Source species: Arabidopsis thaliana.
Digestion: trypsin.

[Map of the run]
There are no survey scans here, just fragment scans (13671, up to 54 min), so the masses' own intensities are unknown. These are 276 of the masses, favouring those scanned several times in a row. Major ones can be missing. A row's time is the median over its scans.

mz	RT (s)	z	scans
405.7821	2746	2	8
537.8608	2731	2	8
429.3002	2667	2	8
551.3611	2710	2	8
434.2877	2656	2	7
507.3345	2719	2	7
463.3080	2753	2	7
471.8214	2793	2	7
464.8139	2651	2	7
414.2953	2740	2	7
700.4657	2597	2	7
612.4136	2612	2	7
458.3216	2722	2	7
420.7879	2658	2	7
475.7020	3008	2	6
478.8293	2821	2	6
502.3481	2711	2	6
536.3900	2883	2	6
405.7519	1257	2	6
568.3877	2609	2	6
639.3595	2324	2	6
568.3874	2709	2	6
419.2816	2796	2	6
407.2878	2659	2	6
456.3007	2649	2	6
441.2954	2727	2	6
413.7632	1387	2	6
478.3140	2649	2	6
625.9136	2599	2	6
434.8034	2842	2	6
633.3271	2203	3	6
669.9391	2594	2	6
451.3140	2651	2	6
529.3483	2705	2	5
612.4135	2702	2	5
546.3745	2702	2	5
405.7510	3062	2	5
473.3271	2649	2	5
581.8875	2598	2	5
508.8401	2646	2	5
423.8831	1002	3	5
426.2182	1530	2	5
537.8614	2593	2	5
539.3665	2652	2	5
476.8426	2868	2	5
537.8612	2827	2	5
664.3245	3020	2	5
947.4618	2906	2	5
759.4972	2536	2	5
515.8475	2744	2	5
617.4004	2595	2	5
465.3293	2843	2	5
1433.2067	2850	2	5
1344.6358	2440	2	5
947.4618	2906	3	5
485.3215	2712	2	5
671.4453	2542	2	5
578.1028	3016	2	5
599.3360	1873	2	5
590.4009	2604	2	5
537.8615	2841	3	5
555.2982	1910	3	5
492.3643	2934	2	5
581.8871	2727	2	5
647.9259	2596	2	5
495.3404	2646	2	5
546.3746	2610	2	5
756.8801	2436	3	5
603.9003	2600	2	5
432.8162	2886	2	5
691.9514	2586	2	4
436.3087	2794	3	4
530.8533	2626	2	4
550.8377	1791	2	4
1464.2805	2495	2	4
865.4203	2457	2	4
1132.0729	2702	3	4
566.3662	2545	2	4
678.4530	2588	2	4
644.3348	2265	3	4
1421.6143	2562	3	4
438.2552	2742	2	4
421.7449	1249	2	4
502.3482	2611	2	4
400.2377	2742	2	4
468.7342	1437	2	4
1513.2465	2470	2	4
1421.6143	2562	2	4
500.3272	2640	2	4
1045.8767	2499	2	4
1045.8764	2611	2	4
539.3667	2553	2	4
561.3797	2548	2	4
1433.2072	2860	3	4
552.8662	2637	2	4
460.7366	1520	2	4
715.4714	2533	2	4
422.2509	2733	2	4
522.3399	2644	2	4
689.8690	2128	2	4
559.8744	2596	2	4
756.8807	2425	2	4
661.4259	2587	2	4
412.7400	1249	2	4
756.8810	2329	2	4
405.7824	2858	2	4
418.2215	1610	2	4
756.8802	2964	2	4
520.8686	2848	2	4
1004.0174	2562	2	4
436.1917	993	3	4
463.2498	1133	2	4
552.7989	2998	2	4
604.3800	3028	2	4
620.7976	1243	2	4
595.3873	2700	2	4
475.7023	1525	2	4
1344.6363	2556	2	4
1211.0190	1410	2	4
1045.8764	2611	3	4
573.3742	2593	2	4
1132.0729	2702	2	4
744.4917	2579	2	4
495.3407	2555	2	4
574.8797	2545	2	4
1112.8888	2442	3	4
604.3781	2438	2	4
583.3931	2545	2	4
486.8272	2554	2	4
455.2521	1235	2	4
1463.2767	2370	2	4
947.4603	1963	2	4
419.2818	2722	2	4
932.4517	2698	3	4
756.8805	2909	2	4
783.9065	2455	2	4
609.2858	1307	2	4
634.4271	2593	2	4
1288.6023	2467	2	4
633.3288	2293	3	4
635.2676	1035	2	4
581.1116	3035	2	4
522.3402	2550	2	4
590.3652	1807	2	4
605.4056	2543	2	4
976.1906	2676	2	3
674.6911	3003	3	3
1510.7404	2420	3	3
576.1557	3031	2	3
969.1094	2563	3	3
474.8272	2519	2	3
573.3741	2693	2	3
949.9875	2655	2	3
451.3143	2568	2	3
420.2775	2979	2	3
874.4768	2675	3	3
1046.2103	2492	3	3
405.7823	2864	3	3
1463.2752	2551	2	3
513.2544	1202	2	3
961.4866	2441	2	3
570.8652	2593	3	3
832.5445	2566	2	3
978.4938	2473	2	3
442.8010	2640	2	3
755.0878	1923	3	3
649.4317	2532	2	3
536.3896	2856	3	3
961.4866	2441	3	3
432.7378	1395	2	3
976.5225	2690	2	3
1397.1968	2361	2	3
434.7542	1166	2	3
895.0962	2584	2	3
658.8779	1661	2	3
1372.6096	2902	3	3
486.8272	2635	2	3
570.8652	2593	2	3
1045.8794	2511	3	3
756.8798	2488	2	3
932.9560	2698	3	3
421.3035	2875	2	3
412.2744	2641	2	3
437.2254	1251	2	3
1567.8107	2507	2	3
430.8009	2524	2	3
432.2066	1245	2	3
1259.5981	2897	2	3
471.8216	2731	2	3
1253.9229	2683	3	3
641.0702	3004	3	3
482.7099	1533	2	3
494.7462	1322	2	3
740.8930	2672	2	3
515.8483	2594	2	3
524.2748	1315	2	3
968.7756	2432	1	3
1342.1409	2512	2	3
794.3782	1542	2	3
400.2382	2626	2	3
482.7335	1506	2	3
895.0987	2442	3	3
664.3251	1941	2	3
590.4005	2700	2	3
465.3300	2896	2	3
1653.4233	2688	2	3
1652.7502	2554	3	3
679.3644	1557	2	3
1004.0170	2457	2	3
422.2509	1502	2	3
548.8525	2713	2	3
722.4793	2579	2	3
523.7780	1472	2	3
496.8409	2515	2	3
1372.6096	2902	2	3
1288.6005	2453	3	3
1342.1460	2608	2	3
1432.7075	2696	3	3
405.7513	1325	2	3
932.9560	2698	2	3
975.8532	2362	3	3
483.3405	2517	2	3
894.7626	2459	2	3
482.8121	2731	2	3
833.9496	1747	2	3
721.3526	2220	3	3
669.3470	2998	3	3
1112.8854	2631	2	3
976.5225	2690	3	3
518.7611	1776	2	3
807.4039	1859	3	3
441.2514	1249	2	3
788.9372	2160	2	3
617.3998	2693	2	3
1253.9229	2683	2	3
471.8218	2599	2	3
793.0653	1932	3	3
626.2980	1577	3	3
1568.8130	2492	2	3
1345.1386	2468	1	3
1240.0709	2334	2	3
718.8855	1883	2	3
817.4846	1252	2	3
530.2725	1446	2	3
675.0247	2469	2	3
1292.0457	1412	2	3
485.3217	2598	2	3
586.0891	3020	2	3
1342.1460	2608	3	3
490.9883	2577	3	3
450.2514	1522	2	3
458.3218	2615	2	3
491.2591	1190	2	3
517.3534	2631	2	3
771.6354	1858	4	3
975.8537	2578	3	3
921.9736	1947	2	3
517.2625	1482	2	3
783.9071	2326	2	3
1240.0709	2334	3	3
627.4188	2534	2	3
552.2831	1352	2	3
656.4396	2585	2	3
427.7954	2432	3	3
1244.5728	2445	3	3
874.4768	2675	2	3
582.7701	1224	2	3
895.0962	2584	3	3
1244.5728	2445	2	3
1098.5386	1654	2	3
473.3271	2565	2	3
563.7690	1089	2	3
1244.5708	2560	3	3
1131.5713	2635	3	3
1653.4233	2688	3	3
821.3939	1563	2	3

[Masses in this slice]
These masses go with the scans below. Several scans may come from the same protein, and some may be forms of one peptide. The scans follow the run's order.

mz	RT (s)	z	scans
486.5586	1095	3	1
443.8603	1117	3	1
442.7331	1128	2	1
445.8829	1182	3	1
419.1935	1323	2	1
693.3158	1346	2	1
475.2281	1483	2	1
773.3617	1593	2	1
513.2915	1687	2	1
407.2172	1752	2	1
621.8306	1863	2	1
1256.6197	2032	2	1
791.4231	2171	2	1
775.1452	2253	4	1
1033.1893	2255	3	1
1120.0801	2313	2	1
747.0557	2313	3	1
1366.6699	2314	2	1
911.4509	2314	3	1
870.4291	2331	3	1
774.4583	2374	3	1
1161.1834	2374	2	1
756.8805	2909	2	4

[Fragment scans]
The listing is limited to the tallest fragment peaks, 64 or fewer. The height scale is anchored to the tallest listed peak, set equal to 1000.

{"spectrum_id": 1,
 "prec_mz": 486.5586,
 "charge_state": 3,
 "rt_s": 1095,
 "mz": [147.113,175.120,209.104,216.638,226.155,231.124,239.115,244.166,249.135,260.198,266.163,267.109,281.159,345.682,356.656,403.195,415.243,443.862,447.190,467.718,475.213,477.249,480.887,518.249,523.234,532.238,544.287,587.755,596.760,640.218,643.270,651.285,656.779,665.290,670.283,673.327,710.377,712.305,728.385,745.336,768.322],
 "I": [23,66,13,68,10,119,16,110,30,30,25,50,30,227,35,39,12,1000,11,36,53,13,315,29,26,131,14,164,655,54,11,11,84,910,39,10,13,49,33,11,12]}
Top hit: KHEEEDEETRR
Certainty: 99%
Interpreted peaks: 175.120 [y1]; 216.638 [y3++]; 239.115 [HE-CO internal]; 249.135 [b2-NH3]; 266.163 [b2]; 267.109 [HE internal]; 281.159 [y4++]; 345.682 [y5++]; 403.195 [y6++]; 415.243 [y3-NH3]; 443.862 [y10+++]; 467.718 [y7++]; 480.887 [parent-NH3+++]; 523.234 [y8-H2O++]; 532.238 [y8++]; 544.287 [y4-NH3]; 587.755 [y9-H2O++]; 596.760 [y9++]; 656.779 [y10-NH3++]; 665.290 [y10++]; 673.327 [y5-NH3]; 768.322 [b6]

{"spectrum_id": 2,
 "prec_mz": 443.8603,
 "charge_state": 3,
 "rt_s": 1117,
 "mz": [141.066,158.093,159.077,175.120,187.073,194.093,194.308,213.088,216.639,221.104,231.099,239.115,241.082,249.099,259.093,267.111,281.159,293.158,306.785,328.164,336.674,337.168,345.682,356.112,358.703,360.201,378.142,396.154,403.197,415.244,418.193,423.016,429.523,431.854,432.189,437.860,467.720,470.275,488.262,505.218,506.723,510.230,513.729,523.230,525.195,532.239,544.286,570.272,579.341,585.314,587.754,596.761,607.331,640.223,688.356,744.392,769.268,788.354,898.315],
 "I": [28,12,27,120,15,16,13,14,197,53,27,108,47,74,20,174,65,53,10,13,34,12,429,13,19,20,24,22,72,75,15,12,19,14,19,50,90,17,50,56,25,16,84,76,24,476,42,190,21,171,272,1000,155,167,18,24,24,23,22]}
Compared with scan 1, this peptide measures about 128.09 Da lighter. Recurring here: that scan's y1, y3++, y4++, y5++, y6++, y7++, y8++ and y9++. Shifted by that mass: that scan's b6 to 640.223 (b5 here).
Top hit: HEEEDEETRR
Certainty: 99%
Interpreted peaks: 158.093 [y1-NH3]; 175.120 [y1]; 213.088 [ET-H2O internal]; 216.639 [y3++]; 231.099 [ET internal]; 239.115 [a2]; 241.082 [EE-H2O internal]; 249.099 [b2-H2O]; 259.093 [EE internal]; 267.111 [b2]; 281.159 [y4++]; 336.674 [y5-H2O++]; 337.168 [y5-NH3++]; 345.682 [y5++]; 378.142 [b3-H2O]; 396.154 [b3]; 403.197 [y6++]; 415.244 [y3-NH3]; 437.860 [parent-H2O+++]; 467.720 [y7++]; 523.230 [y8-H2O++]; 525.195 [b4]; 532.239 [y8++]; 544.286 [y4-NH3]; 587.754 [y9-H2O++]; 596.761 [y9++]; 640.223 [b5]; 769.268 [b6]; 788.354 [y6-NH3]; 898.315 [b7]

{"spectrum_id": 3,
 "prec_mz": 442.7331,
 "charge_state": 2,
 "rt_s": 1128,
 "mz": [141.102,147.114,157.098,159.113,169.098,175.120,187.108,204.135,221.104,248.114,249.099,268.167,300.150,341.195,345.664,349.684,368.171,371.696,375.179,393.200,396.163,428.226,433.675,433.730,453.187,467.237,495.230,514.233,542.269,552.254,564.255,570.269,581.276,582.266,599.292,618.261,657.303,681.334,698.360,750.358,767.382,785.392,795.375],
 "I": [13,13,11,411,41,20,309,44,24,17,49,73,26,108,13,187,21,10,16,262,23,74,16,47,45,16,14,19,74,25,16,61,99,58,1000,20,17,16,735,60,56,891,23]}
Top hit: VSVGNSHGK
Certainty: 99%
Interpreted peaks: 147.114 [y1]; 157.098 [VG internal]; 159.113 [a2]; 169.098 [b2-H2O]; 187.108 [b2]; 204.135 [y2]; 268.167 [b3-H2O]; 300.150 [y6++]; 341.195 [y3]; 349.684 [y7++]; 393.200 [y8++]; 396.163 [GNSH internal]; 428.226 [y4]; 433.730 [parent-H2O++]; 542.269 [y5]; 581.276 [y6-H2O]; 582.266 [y6-NH3]; 599.292 [y6]; 681.334 [b7]; 698.360 [y7]; 767.382 [y8-H2O]; 785.392 [y8]

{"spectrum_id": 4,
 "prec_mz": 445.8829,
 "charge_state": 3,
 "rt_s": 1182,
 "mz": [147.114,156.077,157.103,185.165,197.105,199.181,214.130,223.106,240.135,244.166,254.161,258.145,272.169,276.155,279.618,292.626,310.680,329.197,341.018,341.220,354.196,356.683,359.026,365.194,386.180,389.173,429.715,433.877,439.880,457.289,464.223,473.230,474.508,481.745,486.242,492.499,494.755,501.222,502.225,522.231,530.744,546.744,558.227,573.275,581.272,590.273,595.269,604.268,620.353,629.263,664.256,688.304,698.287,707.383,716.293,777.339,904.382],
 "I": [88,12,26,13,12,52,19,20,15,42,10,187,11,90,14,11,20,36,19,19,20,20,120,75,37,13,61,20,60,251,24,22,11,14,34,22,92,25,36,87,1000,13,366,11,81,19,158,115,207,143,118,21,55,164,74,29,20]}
Top hit: GRGDGDASYGRPK
Certainty: 90%
Interpreted peaks: 147.114 [y1]; 197.105 [b2-NH3]; 214.130 [b2]; 244.166 [y2]; 254.161 [RP internal]; 279.618 [b6++]; 310.680 [y5++]; 354.196 [y6++]; 386.180 [b4]; 439.880 [parent-H2O+++]; 457.289 [y4]; 464.223 [SYGR internal]; 546.744 [b11++]; 558.227 [b6]; 595.269 [b12++]; 620.353 [y5]; 629.263 [b7]; 688.304 [a8]; 698.287 [b8-H2O]; 707.383 [y6]; 716.293 [b8]

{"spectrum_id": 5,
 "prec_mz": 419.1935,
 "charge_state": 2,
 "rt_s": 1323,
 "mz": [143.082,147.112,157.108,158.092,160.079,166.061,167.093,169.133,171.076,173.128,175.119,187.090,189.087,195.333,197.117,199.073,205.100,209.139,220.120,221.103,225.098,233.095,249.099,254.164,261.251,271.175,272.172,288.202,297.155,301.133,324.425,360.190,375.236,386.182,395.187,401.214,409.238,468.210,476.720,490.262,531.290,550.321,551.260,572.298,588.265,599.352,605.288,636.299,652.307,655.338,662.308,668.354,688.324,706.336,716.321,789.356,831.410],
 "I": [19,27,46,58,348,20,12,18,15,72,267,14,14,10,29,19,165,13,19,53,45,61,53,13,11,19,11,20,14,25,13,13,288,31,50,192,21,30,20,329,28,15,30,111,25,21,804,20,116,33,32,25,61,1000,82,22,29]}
Top hit: MTDDSIR
Certainty: 99%
Interpreted peaks: 157.108 [y1-H2O]; 158.092 [y1-NH3]; 175.119 [y1]; 205.100 [a2]; 233.095 [b2]; 271.175 [y2-NH3]; 288.202 [y2]; 375.236 [y3]; 490.262 [y4]; 588.265 [y5-NH3]; 605.288 [y5]; 688.324 [y6-H2O]; 706.336 [y6]

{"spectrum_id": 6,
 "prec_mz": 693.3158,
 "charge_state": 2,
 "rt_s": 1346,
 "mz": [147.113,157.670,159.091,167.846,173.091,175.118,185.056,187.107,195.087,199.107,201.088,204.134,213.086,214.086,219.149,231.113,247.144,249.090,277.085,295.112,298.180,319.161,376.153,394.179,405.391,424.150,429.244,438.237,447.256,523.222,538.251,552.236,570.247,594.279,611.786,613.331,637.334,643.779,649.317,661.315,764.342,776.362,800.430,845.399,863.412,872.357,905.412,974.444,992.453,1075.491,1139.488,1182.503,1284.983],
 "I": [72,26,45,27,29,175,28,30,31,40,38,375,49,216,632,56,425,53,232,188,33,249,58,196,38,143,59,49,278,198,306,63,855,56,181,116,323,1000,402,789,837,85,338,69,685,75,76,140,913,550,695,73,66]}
Top hit: VFM[+15.9949]EVDSDKDGK
Certainty: 99%
Interpreted peaks: 147.113 [y1]; 187.107 [y2-NH3]; 204.134 [y2]; 219.149 [a2]; 247.144 [b2]; 249.090 [M[+15.9949]E-CO internal]; 277.085 [M[+15.9949]E internal]; 295.112 [FM[+15.9949] internal]; 319.161 [y3]; 376.153 [M[+15.9949]EV internal]; 394.179 [b3]; 429.244 [y4-H2O]; 447.256 [y4]; 523.222 [b4]; 538.251 [y10-CH4SO++]; 570.247 [y10++]; 611.786 [y11-CH4SO++]; 643.779 [y11++]; 649.317 [y6]; 661.315 [parent-CH4SO++]; 764.342 [y7]; 845.399 [y8-H2O]; 863.412 [y8]; 974.444 [y9-H2O]; 992.453 [y9]; 1075.491 [y10-CH4SO]; 1139.488 [y10]; 1182.503 [b10]

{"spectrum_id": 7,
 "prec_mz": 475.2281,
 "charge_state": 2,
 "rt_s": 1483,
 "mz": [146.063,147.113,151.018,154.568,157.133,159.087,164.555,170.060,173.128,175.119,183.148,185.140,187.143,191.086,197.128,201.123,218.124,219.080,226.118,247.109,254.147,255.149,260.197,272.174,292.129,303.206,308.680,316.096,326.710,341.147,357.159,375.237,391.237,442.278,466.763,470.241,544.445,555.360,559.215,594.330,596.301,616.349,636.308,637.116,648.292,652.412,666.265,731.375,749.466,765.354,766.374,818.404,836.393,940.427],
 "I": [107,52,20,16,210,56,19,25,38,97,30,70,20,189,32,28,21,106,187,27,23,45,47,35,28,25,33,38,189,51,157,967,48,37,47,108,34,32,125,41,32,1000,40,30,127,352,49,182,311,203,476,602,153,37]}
Top hit: MSDPQMIK
Certainty: 99%
Interpreted peaks: 147.113 [y1]; 191.086 [a2]; 219.080 [b2]; 260.197 [y2]; 308.680 [y5++]; 316.096 [b3-H2O]; 341.147 [DPQ internal]; 357.159 [PQM internal]; 391.237 [y3]; 470.241 [PQMI internal]; 559.215 [b5]; 616.349 [y5]; 731.375 [y6]; 818.404 [y7]

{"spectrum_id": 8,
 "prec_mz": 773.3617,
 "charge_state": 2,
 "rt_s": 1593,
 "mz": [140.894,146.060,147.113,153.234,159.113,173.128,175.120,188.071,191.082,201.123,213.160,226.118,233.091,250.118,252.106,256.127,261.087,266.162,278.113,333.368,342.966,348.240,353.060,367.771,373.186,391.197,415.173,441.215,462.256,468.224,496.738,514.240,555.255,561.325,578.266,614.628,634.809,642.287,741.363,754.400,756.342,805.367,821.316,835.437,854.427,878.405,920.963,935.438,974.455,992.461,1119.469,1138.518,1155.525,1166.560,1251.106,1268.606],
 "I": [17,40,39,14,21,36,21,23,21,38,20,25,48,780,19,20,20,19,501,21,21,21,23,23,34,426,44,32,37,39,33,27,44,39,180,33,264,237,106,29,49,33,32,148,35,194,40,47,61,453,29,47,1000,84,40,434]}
Top hit: NYIYGGHVSNYMK
Certainty: 99%
Interpreted peaks: 147.113 [y1]; 250.118 [a2]; 261.087 [b2-NH3]; 278.113 [b2]; 373.186 [b3-H2O]; 391.197 [b3]; 415.173 [YGGH internal]; 441.215 [y3]; 468.224 [y8++]; 496.738 [y9++]; 555.255 [y4]; 578.266 [y10++]; 634.809 [y11++]; 642.287 [y5]; 741.363 [y6]; 805.367 [b7]; 935.438 [y8]; 992.461 [y9]; 1155.525 [y10]; 1268.606 [y11]

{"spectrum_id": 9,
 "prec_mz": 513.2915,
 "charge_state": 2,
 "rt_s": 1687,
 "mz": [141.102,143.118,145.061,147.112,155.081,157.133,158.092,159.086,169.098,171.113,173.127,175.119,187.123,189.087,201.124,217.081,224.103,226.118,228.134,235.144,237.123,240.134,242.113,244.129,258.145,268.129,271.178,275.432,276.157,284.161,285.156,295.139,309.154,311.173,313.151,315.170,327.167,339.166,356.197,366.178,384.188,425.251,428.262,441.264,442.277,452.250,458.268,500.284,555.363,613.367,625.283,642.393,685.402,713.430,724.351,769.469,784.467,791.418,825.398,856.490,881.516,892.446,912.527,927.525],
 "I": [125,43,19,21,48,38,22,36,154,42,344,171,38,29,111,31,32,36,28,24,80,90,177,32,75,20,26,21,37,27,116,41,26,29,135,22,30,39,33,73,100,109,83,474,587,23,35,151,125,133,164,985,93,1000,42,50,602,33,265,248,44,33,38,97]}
Top hit: SGPAASLPGLR
Certainty: 99%
Interpreted peaks: 141.102 [PA-CO internal]; 143.118 [GL-CO internal]; 145.061 [b2]; 155.081 [GP internal]; 158.092 [y1-NH3]; 169.098 [PA internal]; 171.113 [GL internal]; 173.127 [SL-CO internal]; 175.119 [y1]; 201.124 [SL internal]; 224.103 [b3-H2O]; 226.118 [GPA internal]; 240.134 [PAA internal]; 242.113 [b3]; 271.178 [y2-NH3]; 285.156 [a4]; 295.139 [b4-H2O]; 313.151 [b4]; 327.167 [PAAS internal]; 366.178 [b5-H2O]; 384.188 [b5]; 425.251 [y4-NH3]; 441.264 [y9++]; 442.277 [y4]; 555.363 [y5]; 642.393 [y6]; 713.430 [y7]; 784.467 [y8]; 881.516 [y9]

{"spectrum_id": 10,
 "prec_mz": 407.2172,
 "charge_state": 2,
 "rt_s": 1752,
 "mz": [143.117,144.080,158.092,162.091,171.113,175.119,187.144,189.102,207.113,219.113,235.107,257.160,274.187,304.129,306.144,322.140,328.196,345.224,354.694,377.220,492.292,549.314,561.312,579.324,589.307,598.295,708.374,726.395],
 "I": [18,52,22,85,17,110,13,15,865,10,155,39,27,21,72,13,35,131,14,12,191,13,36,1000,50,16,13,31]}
Top hit: SFSFAVR
Certainty: 99%
Interpreted peaks: 143.117 [AV-CO internal]; 158.092 [y1-NH3]; 171.113 [AV internal]; 175.119 [y1]; 207.113 [a2]; 219.113 [FA internal]; 235.107 [b2]; 257.160 [y2-NH3]; 274.187 [y2]; 304.129 [b3-H2O]; 306.144 [SFA internal]; 322.140 [b3]; 328.196 [y3-NH3]; 345.224 [y3]; 354.694 [y6-H2O++]; 492.292 [y4]; 561.312 [y5-H2O]; 579.324 [y5]; 726.395 [y6]

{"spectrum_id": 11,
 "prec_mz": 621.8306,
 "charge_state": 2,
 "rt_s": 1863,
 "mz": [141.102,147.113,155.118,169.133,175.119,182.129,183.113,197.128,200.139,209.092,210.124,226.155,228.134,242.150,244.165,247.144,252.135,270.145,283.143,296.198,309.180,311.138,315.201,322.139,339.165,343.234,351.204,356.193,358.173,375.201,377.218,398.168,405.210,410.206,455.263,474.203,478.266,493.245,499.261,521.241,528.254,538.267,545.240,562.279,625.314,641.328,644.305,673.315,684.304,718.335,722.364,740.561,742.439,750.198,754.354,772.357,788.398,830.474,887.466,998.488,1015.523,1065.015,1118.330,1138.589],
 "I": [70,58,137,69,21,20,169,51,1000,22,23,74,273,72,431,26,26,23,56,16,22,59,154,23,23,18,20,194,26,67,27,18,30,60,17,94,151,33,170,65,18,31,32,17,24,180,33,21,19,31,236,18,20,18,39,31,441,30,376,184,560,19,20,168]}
Top hit: NIQVFYYAPK
Certainty: 99%
Interpreted peaks: 147.113 [y1]; 200.139 [a2]; 210.124 [b2-H2O]; 226.155 [y2-H2O]; 228.134 [b2]; 242.150 [IQ internal]; 244.165 [y2]; 247.144 [VF internal]; 283.143 [FY-CO internal]; 311.138 [FY internal]; 315.201 [y3]; 339.165 [b3-NH3]; 356.193 [b3]; 375.201 [QVF internal]; 398.168 [YYA internal]; 410.206 [VFY internal]; 455.263 [b4]; 474.203 [FYY internal]; 478.266 [y4]; 538.267 [QVFY internal]; 545.240 [FYYA internal]; 641.328 [y5]; 788.398 [y6]; 887.466 [y7]; 998.488 [y8-NH3]; 1015.523 [y8]

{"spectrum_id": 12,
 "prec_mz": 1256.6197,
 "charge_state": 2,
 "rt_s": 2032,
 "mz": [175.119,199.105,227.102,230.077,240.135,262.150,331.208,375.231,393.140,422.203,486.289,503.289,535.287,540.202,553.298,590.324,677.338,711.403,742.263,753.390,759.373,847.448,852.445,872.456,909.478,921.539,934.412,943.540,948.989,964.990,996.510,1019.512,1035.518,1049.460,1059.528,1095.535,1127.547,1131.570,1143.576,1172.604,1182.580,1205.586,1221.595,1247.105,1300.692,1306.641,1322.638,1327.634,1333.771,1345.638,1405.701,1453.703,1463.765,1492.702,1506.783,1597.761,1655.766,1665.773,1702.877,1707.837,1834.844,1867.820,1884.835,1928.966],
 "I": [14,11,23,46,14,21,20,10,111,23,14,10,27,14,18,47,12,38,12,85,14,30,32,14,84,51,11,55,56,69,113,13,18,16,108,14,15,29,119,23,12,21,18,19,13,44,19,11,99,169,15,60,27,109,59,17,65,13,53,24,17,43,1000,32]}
Top hit: ASVFWDVEDYKIPDGLSAGEVSK
Certainty: 90%
Interpreted peaks: 240.135 [b3-H2O]; 590.324 [y6]; 677.338 [y7]; 847.448 [y9]; 934.412 [b8]; 1049.460 [b9]; 1059.528 [y11]; 1172.604 [y12]; 1300.692 [y13]; 1453.703 [b12]; 1463.765 [y14]; 1665.773 [b14]; 1707.837 [y16]

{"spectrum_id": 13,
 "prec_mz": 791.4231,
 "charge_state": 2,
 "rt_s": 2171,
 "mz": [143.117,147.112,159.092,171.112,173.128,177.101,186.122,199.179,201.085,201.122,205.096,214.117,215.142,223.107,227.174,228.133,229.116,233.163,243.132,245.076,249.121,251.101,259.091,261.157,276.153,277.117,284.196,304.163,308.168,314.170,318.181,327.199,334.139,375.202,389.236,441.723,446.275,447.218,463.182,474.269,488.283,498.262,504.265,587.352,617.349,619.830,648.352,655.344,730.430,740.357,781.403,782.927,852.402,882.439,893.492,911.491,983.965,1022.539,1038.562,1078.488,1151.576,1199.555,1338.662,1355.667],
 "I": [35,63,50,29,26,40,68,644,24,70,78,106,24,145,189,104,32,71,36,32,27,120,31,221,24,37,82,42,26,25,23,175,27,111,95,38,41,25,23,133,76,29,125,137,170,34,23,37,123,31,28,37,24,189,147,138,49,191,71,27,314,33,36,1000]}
Top hit: LIGFEEYILDLEK
Certainty: 99%
Interpreted peaks: 143.117 [IG-CO internal]; 147.112 [y1]; 171.112 [IG internal]; 177.101 [GF-CO internal]; 199.179 [a2]; 201.122 [LD-CO internal]; 205.096 [GF internal]; 227.174 [b2]; 229.116 [LD internal]; 243.132 [LE internal]; 249.121 [FE-CO internal]; 259.091 [EE internal]; 276.153 [y2]; 277.117 [FE internal]; 284.196 [b3]; 318.181 [IGF internal]; 334.139 [GFE internal]; 389.236 [y3]; 447.218 [IGFE internal]; 463.182 [GFEE internal]; 504.265 [y4]; 617.349 [y5]; 730.430 [y6]; 852.402 [b7]; 893.492 [y7]; 1022.539 [y8]; 1151.576 [y9]; 1355.667 [y11]

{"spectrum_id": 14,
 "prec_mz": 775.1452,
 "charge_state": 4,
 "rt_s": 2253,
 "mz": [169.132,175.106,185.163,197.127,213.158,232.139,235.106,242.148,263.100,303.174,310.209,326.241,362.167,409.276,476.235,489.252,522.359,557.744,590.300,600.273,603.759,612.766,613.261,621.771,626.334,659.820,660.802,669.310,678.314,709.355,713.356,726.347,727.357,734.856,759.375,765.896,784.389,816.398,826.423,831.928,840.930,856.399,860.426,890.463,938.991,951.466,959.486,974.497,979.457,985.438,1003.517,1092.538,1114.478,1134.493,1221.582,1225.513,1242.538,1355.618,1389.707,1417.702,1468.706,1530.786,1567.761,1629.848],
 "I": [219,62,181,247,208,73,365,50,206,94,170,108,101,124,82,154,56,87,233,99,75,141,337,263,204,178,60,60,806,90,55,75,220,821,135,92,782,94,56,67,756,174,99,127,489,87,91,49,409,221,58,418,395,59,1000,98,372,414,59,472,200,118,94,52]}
Top hit: DFVFLHGYIEPVIVILQEEEHTWAGR
Certainty: 90%
Interpreted peaks: 169.132 [PV-CO internal]; 185.163 [VI-CO internal]; 197.127 [PV internal]; 213.158 [VI internal]; 232.139 [y2]; 235.106 [a2]; 242.148 [LQ internal]; 263.100 [b2]; 303.174 [y3]; 310.209 [PVI internal]; 326.241 [IVI internal]; 362.167 [b3]; 409.276 [PVIV internal]; 489.252 [y4]; 522.359 [PVIVI internal]; 557.744 [y9++]; 590.300 [y5]; 612.766 [y10-H2O++]; 613.261 [y10-NH3++]; 621.771 [y10++]; 626.334 [y16+++]; 659.820 [b11++]; 669.310 [y11-H2O++]; 678.314 [y11++]; 709.355 [b12++]; 726.347 [y12-NH3++]; 727.357 [y6]; 734.856 [y12++]; 759.375 [b6]; 765.896 [b13++]; 784.389 [y13++]; 816.398 [b7]; 831.928 [y14-H2O++]; 840.930 [y14++]; 856.399 [y7]; 890.463 [y15++]; 938.991 [y16++]; 951.466 [a8]; 979.457 [b8]; 985.438 [y8]; 1003.517 [y17++]; 1092.538 [b9]; 1114.478 [y9]; 1221.582 [b10]; 1225.513 [y10-NH3]; 1242.538 [y10]; 1355.618 [y11]; 1389.707 [a12]; 1417.702 [b12]; 1468.706 [y12]; 1530.786 [b13]; 1567.761 [y13]; 1629.848 [b14]

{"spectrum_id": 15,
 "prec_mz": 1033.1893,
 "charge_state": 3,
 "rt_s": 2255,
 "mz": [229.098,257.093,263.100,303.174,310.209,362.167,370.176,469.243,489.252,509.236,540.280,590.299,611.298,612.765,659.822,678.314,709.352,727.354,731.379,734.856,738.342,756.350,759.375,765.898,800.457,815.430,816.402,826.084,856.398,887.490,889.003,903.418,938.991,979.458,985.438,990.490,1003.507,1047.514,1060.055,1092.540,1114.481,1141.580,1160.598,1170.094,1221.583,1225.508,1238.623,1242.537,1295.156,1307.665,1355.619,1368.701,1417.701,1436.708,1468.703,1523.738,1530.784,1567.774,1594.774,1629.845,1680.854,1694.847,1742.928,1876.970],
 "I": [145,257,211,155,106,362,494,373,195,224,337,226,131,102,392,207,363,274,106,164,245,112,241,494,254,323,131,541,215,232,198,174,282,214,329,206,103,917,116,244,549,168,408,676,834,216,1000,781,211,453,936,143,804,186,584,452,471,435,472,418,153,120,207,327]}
The same neutral mass as scan 14, at another charge and at about the same time. Shared peaks include scan 14's y10, y11, y11++, y12, y12++, y13, y16++ and y17++.
Top hit: DFVFLHGYIEPVIVILQEEEHTWAGR
Certainty: 90%
Interpreted peaks: 263.100 [b2]; 303.174 [y3]; 310.209 [PVI internal]; 362.167 [b3]; 489.252 [y4]; 509.236 [b4]; 590.299 [y5]; 611.298 [b10++]; 612.765 [y10-H2O++]; 659.822 [b11++]; 678.314 [y11++]; 709.352 [b12++]; 727.354 [y6]; 731.379 [a6]; 734.856 [y12++]; 759.375 [b6]; 765.898 [b13++]; 815.430 [b14++]; 816.402 [b7]; 856.398 [y7]; 938.991 [y16++]; 979.458 [b8]; 985.438 [y8]; 1003.507 [y17++]; 1060.055 [y18++]; 1092.540 [b9]; 1114.481 [y9]; 1141.580 [y19++]; 1170.094 [y20++]; 1221.583 [b10]; 1225.508 [y10-NH3]; 1238.623 [y21++]; 1242.537 [y10]; 1295.156 [y22++]; 1355.619 [y11]; 1368.701 [y23++]; 1417.701 [b12]; 1468.703 [y12]; 1530.784 [b13]; 1567.774 [y13]; 1629.845 [b14]; 1680.854 [y14]; 1742.928 [b15]; 1876.970 [y16]

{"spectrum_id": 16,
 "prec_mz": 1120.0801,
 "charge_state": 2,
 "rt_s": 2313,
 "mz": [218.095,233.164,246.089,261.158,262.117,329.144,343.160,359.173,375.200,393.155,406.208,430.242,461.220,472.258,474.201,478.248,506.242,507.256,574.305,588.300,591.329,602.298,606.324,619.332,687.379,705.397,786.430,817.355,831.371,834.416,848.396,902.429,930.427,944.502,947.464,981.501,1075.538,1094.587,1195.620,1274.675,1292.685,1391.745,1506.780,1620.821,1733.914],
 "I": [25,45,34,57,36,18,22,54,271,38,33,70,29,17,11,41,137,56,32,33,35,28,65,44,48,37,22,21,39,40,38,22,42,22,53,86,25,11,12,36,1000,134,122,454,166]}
Top hit: LFNMINDVPTIFEVVTGMAK
Certainty: 99%
Interpreted peaks: 218.095 [NM-CO internal]; 233.164 [a2]; 246.089 [NM internal]; 261.158 [b2]; 262.117 [FN internal]; 329.144 [NDV internal]; 343.160 [IND internal]; 359.173 [NMI internal]; 375.200 [b3]; 393.155 [FNM internal]; 406.208 [y4]; 474.201 [MIND internal]; 478.248 [a4]; 506.242 [b4]; 507.256 [y5]; 588.300 [PTIFE internal]; 591.329 [a5]; 602.298 [b5-NH3]; 606.324 [y6]; 619.332 [b5]; 687.379 [y7-H2O]; 705.397 [y7]; 831.371 [b7-NH3]; 848.396 [b7]; 930.427 [b8-NH3]; 947.464 [b8]; 981.501 [y9]; 1094.587 [y10]; 1195.620 [y11]; 1274.675 [y12-H2O]; 1292.685 [y12]; 1391.745 [y13]; 1506.780 [y14]; 1620.821 [y15]; 1733.914 [y16]

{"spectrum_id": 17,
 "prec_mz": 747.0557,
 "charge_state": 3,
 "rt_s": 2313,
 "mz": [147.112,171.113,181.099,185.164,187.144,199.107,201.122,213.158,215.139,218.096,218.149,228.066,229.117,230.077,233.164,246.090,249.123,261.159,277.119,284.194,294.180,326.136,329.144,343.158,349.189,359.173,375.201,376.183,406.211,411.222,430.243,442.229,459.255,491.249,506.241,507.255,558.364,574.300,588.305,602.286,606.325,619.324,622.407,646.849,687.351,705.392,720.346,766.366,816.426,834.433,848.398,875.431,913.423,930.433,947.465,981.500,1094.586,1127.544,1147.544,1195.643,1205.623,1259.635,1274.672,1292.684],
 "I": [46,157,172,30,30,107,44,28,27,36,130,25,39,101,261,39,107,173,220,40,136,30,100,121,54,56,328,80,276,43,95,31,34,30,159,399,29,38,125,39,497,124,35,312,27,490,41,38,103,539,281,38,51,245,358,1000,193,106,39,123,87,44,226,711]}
Same neutral mass as scan 16, at another charge and at about the same time. Shared peaks include scan 16's y4, y5, y6, y7, y9, y10, y11 and y12.
Top hit: LFNMINDVPTIFEVVTGMAK
Certainty: 99%
Interpreted peaks: 147.112 [y1]; 171.113 [PT-CO internal]; 187.144 [TI-CO internal]; 199.107 [PT internal]; 201.122 [y2-NH3]; 215.139 [TI internal]; 218.096 [NM-CO internal]; 218.149 [y2]; 229.117 [EV internal]; 230.077 [ND internal]; 233.164 [a2]; 246.090 [NM internal]; 249.123 [FE-CO internal]; 261.159 [b2]; 277.119 [FE internal]; 329.144 [NDV internal]; 343.158 [IND internal]; 349.189 [y3]; 359.173 [NMI internal]; 375.201 [b3]; 376.183 [FEV internal]; 406.211 [y4]; 442.229 [INDV internal]; 459.255 [PTIF internal]; 491.249 [y9++]; 506.241 [b4]; 507.255 [y5]; 606.325 [y6]; 619.324 [b5]; 646.849 [y12++]; 705.392 [y7]; 816.426 [y8-H2O]; 834.433 [y8]; 848.398 [b7]; 930.433 [b8-NH3]; 947.465 [b8]; 981.500 [y9]; 1094.586 [y10]; 1127.544 [b10-H2O]; 1195.643 [y11]; 1274.672 [y12-H2O]; 1292.684 [y12]

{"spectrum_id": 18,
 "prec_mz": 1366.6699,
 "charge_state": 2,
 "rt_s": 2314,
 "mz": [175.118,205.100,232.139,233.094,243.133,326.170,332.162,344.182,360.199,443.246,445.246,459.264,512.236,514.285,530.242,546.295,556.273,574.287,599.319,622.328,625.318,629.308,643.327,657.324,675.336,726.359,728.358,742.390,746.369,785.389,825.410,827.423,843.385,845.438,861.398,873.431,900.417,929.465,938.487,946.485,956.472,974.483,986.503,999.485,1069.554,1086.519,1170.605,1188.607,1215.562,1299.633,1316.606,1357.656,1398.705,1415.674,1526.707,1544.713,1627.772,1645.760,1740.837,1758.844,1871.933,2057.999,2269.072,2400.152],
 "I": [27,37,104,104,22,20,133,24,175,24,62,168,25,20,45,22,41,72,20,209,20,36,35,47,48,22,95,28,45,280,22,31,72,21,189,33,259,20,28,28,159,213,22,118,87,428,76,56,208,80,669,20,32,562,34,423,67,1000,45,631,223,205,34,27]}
Top hit: TMVLETADLLTEVTESVDYYVQGR
Certainty: 99%
Interpreted peaks: 175.118 [y1]; 205.100 [a2]; 232.139 [y2]; 233.094 [b2]; 243.133 [LE internal]; 326.170 [LET-H2O internal]; 332.162 [b3]; 344.182 [LET internal]; 360.199 [y3]; 443.246 [VLET internal]; 445.246 [b4]; 459.264 [y4]; 546.295 [a5]; 556.273 [b5-H2O]; 574.287 [b5]; 622.328 [y5]; 657.324 [b6-H2O]; 675.336 [b6]; 728.358 [b7-H2O]; 746.369 [b7]; 785.389 [y6]; 843.385 [b8-H2O]; 861.398 [b8]; 900.417 [y7]; 946.485 [a9]; 956.472 [b9-H2O]; 974.483 [b9]; 999.485 [y8]; 1069.554 [b10-H2O]; 1086.519 [y9]; 1170.605 [b11-H2O]; 1188.607 [b11]; 1215.562 [y10]; 1299.633 [b12-H2O]; 1316.606 [y11]; 1357.656 [parent-H2O++]; 1398.705 [b13-H2O]; 1415.674 [y12]; 1526.707 [y13-H2O]; 1544.713 [y13]; 1645.760 [y14]; 1740.837 [y15-H2O]; 1758.844 [y15]; 1871.933 [y16]; 2057.999 [y18]

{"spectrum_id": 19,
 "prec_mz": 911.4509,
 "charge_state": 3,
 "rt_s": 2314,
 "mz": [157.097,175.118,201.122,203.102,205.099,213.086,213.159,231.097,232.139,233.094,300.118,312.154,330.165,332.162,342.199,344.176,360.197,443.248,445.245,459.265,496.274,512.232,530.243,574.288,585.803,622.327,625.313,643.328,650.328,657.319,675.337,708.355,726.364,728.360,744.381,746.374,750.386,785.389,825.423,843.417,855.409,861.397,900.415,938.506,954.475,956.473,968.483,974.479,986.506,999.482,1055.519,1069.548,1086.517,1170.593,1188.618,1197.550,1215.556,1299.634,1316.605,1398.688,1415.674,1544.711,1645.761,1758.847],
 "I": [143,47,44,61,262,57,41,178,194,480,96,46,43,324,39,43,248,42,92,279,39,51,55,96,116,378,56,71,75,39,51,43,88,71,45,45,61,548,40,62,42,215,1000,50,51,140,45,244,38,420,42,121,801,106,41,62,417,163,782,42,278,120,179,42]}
Same neutral mass as scan 18, in a different charge state and at about the same time. The peaks in common include that scan's y8, y9, y10, y11, y12, y13, y14 and y15.
Top hit: TMVLETADLLTEVTESVDYYVQGR
Certainty: 99%
Interpreted peaks: 175.118 [y1]; 201.122 [VT internal]; 203.102 [ET-CO internal]; 205.099 [a2]; 213.086 [ET-H2O internal]; 213.159 [VL internal]; 231.097 [ET internal]; 232.139 [y2]; 233.094 [b2]; 312.154 [TEV-H2O internal]; 330.165 [TEV internal]; 332.162 [b3]; 342.199 [VLE internal]; 360.197 [y3]; 443.248 [VLET internal]; 445.245 [b4]; 459.265 [y4]; 574.288 [b5]; 622.327 [y5]; 657.319 [b6-H2O]; 675.337 [b6]; 728.360 [b7-H2O]; 746.374 [b7]; 785.389 [y6]; 861.397 [b8]; 900.415 [y7]; 956.473 [b9-H2O]; 974.479 [b9]; 999.482 [y8]; 1069.548 [b10-H2O]; 1086.517 [y9]; 1170.593 [b11-H2O]; 1188.618 [b11]; 1197.550 [y10-H2O]; 1215.556 [y10]; 1299.634 [b12-H2O]; 1316.605 [y11]; 1415.674 [y12]; 1544.711 [y13]; 1645.761 [y14]; 1758.847 [y15]

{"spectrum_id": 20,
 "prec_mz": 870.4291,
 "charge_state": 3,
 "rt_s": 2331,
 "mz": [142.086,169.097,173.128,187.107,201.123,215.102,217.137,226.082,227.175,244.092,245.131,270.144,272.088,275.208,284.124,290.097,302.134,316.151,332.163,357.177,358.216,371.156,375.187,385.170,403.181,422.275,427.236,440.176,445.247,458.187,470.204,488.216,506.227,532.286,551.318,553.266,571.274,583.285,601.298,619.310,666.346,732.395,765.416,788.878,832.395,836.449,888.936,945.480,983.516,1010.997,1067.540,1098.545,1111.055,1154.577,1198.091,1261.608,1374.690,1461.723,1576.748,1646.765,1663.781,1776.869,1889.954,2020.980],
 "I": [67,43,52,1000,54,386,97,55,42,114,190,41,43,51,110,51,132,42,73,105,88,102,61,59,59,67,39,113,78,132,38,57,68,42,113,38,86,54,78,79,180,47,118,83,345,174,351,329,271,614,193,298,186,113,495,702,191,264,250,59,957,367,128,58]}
Top hit: DVSSSIMLISDSIYDFAVDEFKK
Certainty: 99%
Interpreted peaks: 173.128 [SI-CO internal]; 187.107 [a2]; 201.123 [SI internal]; 215.102 [b2]; 217.137 [IM-CO internal]; 227.175 [LI internal]; 245.131 [IM internal]; 272.088 [SDS-H2O internal]; 275.208 [y2]; 284.124 [b3-H2O]; 290.097 [SDS internal]; 302.134 [b3]; 316.151 [ISD internal]; 332.163 [SIM internal]; 358.216 [IML internal]; 371.156 [b4-H2O]; 375.187 [SSSI internal]; 403.181 [ISDS internal]; 422.275 [y3]; 445.247 [SIML internal]; 458.187 [b5-H2O]; 551.318 [y4]; 571.274 [b6-H2O]; 666.346 [y5]; 765.416 [y6]; 788.878 [y13++]; 832.395 [y14++]; 836.449 [y7]; 888.936 [y15++]; 945.480 [y16++]; 983.516 [y8]; 1010.997 [y17++]; 1067.540 [y18++]; 1098.545 [y9]; 1111.055 [y19++]; 1154.577 [y20++]; 1198.091 [y21++]; 1261.608 [y10]; 1374.690 [y11]; 1461.723 [y12]; 1576.748 [y13]; 1646.765 [y14-NH3]; 1663.781 [y14]; 1776.869 [y15]; 1889.954 [y16]; 2020.980 [y17]

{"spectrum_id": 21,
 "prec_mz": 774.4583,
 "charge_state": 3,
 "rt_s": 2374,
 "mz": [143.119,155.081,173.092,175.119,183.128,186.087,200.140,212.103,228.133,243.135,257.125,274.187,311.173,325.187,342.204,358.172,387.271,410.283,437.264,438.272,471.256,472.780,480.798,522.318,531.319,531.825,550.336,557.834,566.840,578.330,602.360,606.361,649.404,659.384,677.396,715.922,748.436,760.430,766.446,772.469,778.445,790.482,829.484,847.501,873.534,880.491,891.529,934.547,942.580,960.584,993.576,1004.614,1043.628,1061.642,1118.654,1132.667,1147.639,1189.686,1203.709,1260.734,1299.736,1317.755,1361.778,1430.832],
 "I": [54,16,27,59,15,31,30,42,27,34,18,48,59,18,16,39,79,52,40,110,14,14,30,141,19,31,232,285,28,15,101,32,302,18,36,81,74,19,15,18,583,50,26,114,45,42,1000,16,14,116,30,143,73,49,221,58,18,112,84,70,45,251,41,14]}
Top hit: GIGPLPNVVITAANILEVYIVR
Certainty: 99%
Interpreted peaks: 143.119 [a2]; 155.081 [GP internal]; 173.092 [TA internal]; 175.119 [y1]; 186.087 [AN internal]; 200.140 [a3]; 212.103 [PN internal]; 228.133 [b3]; 243.135 [LE internal]; 257.125 [AAN internal]; 274.187 [y2]; 311.173 [PNV internal]; 325.187 [b4]; 342.204 [LEV internal]; 358.172 [TAAN internal]; 387.271 [y3]; 437.264 [y7-H2O++]; 438.272 [b5]; 550.336 [y4]; 649.404 [y5]; 748.436 [b8]; 760.430 [y6-H2O]; 778.445 [y6]; 829.484 [b9-H2O]; 847.501 [b9]; 891.529 [y7]; 942.580 [b10-H2O]; 960.584 [b10]; 1004.614 [y8]; 1043.628 [b11-H2O]; 1061.642 [b11]; 1118.654 [y9]; 1132.667 [b12]; 1189.686 [y10]; 1203.709 [b13]; 1260.734 [y11]; 1299.736 [b14-H2O]; 1317.755 [b14]; 1361.778 [y12]; 1430.832 [b15]

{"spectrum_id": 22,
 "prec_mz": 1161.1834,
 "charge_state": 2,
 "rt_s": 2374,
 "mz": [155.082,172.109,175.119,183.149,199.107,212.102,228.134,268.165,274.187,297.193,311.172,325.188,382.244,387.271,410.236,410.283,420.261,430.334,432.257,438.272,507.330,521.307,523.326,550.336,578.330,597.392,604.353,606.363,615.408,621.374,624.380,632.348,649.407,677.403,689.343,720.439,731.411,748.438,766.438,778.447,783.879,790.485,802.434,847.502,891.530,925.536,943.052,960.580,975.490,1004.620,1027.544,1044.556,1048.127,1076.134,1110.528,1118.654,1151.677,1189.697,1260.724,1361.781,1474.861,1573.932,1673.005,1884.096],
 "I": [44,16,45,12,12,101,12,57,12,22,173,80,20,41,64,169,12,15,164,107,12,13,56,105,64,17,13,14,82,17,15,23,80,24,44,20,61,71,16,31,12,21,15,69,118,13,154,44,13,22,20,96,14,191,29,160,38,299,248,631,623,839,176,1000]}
Same neutral mass as scan 21, in a different charge state and at about the same time. Recurring here: scan 21's y5, y6, y7, y8, y9, y10, y11 and y12.
Top hit: GIGPLPNVVITAANILEVYIVR
Certainty: 99%
Interpreted peaks: 155.082 [GP internal]; 175.119 [y1]; 212.102 [PN internal]; 228.134 [b3]; 268.165 [IGP internal]; 274.187 [y2]; 297.193 [a4]; 311.172 [PNV internal]; 325.188 [b4]; 387.271 [y3]; 420.261 [b5-H2O]; 438.272 [b5]; 521.307 [PLPNV internal]; 523.326 [PNVVI internal]; 550.336 [y4]; 632.348 [b7-NH3]; 649.407 [y5]; 720.439 [a8]; 731.411 [b8-NH3]; 748.438 [b8]; 778.447 [y6]; 847.502 [b9]; 891.530 [y7]; 960.580 [b10]; 1004.620 [y8]; 1076.134 [y20++]; 1118.654 [y9]; 1189.697 [y10]; 1260.724 [y11]; 1361.781 [y12]; 1474.861 [y13]; 1573.932 [y14]; 1673.005 [y15]; 1884.096 [y17]

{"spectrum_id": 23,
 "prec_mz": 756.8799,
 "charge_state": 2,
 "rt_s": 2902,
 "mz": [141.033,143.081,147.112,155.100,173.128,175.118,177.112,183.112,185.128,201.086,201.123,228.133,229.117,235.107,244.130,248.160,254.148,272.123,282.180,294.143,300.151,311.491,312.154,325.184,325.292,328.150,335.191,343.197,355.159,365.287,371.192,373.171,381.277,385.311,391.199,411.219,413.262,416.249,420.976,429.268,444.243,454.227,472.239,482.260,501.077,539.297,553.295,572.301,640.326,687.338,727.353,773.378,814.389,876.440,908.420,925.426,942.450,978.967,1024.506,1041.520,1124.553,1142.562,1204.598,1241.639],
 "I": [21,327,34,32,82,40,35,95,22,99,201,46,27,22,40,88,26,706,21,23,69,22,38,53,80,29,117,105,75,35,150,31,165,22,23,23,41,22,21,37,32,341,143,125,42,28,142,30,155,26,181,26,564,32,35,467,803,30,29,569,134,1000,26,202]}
Top hit: no confident match

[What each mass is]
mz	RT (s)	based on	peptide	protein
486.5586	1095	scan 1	KHEEEDEETRR	At3g47120
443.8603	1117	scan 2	HEEEDEETRR	At3g47120
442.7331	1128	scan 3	VSVGNSHGK	AT5G14540 protein (B9DHK3)
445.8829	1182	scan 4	GRGDGDASYGRPK	At3g47120
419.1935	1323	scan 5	MTDDSIR	CPSF160
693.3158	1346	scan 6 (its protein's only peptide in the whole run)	VFM[+15.9949]EVDSDKDGK	ATEH1 (rests on one peptide)
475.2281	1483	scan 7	MSDPQMIK	PDX13
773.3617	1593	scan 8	NYIYGGHVSNYMK	RPL5A (or a close relative)
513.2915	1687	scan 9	SGPAASLPGLR	CPSF160
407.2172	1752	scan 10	SFSFAVR	CPSF160
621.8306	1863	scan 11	NIQVFYYAPK	CPSF160
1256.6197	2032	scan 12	ASVFWDVEDYKIPDGLSAGEVSK	NYN domain-containing protein (A0A384KNX8)
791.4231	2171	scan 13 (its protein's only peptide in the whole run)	LIGFEEYILDLEK	PRP40A (rests on one peptide)
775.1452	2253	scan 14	DFVFLHGYIEPVIVILQEEEHTWAGR	CPSF160
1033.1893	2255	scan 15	DFVFLHGYIEPVIVILQEEEHTWAGR	CPSF160
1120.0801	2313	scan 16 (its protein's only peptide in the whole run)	LFNMINDVPTIFEVVTGMAK	AL3 (rests on one peptide)
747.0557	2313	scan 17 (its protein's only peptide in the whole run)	LFNMINDVPTIFEVVTGMAK	AL3 (rests on one peptide)
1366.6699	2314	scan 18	TMVLETADLLTEVTESVDYYVQGR	CPSF160
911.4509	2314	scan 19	TMVLETADLLTEVTESVDYYVQGR	CPSF160
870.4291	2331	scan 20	DVSSSIMLISDSIYDFAVDEFKK	a variant or close relative of NYN domain-containing protein (A0A384KNX8)
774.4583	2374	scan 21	GIGPLPNVVITAANILEVYIVR	CPSF160
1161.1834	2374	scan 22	GIGPLPNVVITAANILEVYIVR	CPSF160
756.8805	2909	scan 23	unassigned	-

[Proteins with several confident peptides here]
- Scans 1, 2 and 4: 3 peptides of Zinc finger CCCH domain-containing protein 42 (At3g47120, Q9SD61). These scans cover residues 117-127 and 256-268 of its 352 residues.
- Scans 5, 9, 10, 11, 14, 15, 18, 19, 21 and 22: 7 peptides of Cleavage and polyadenylation specificity factor subunit 1 (CPSF160, Q9FGR0). These scans cover residues 53-74, 251-276, 444-454, 502-508, 615-638, 703-709 and 1283-1292 of its 1442 residues.
- Scans 12 and 20: 2 peptides of NYN domain-containing protein (At3g62460, A0A384KNX8) or of its close relatives.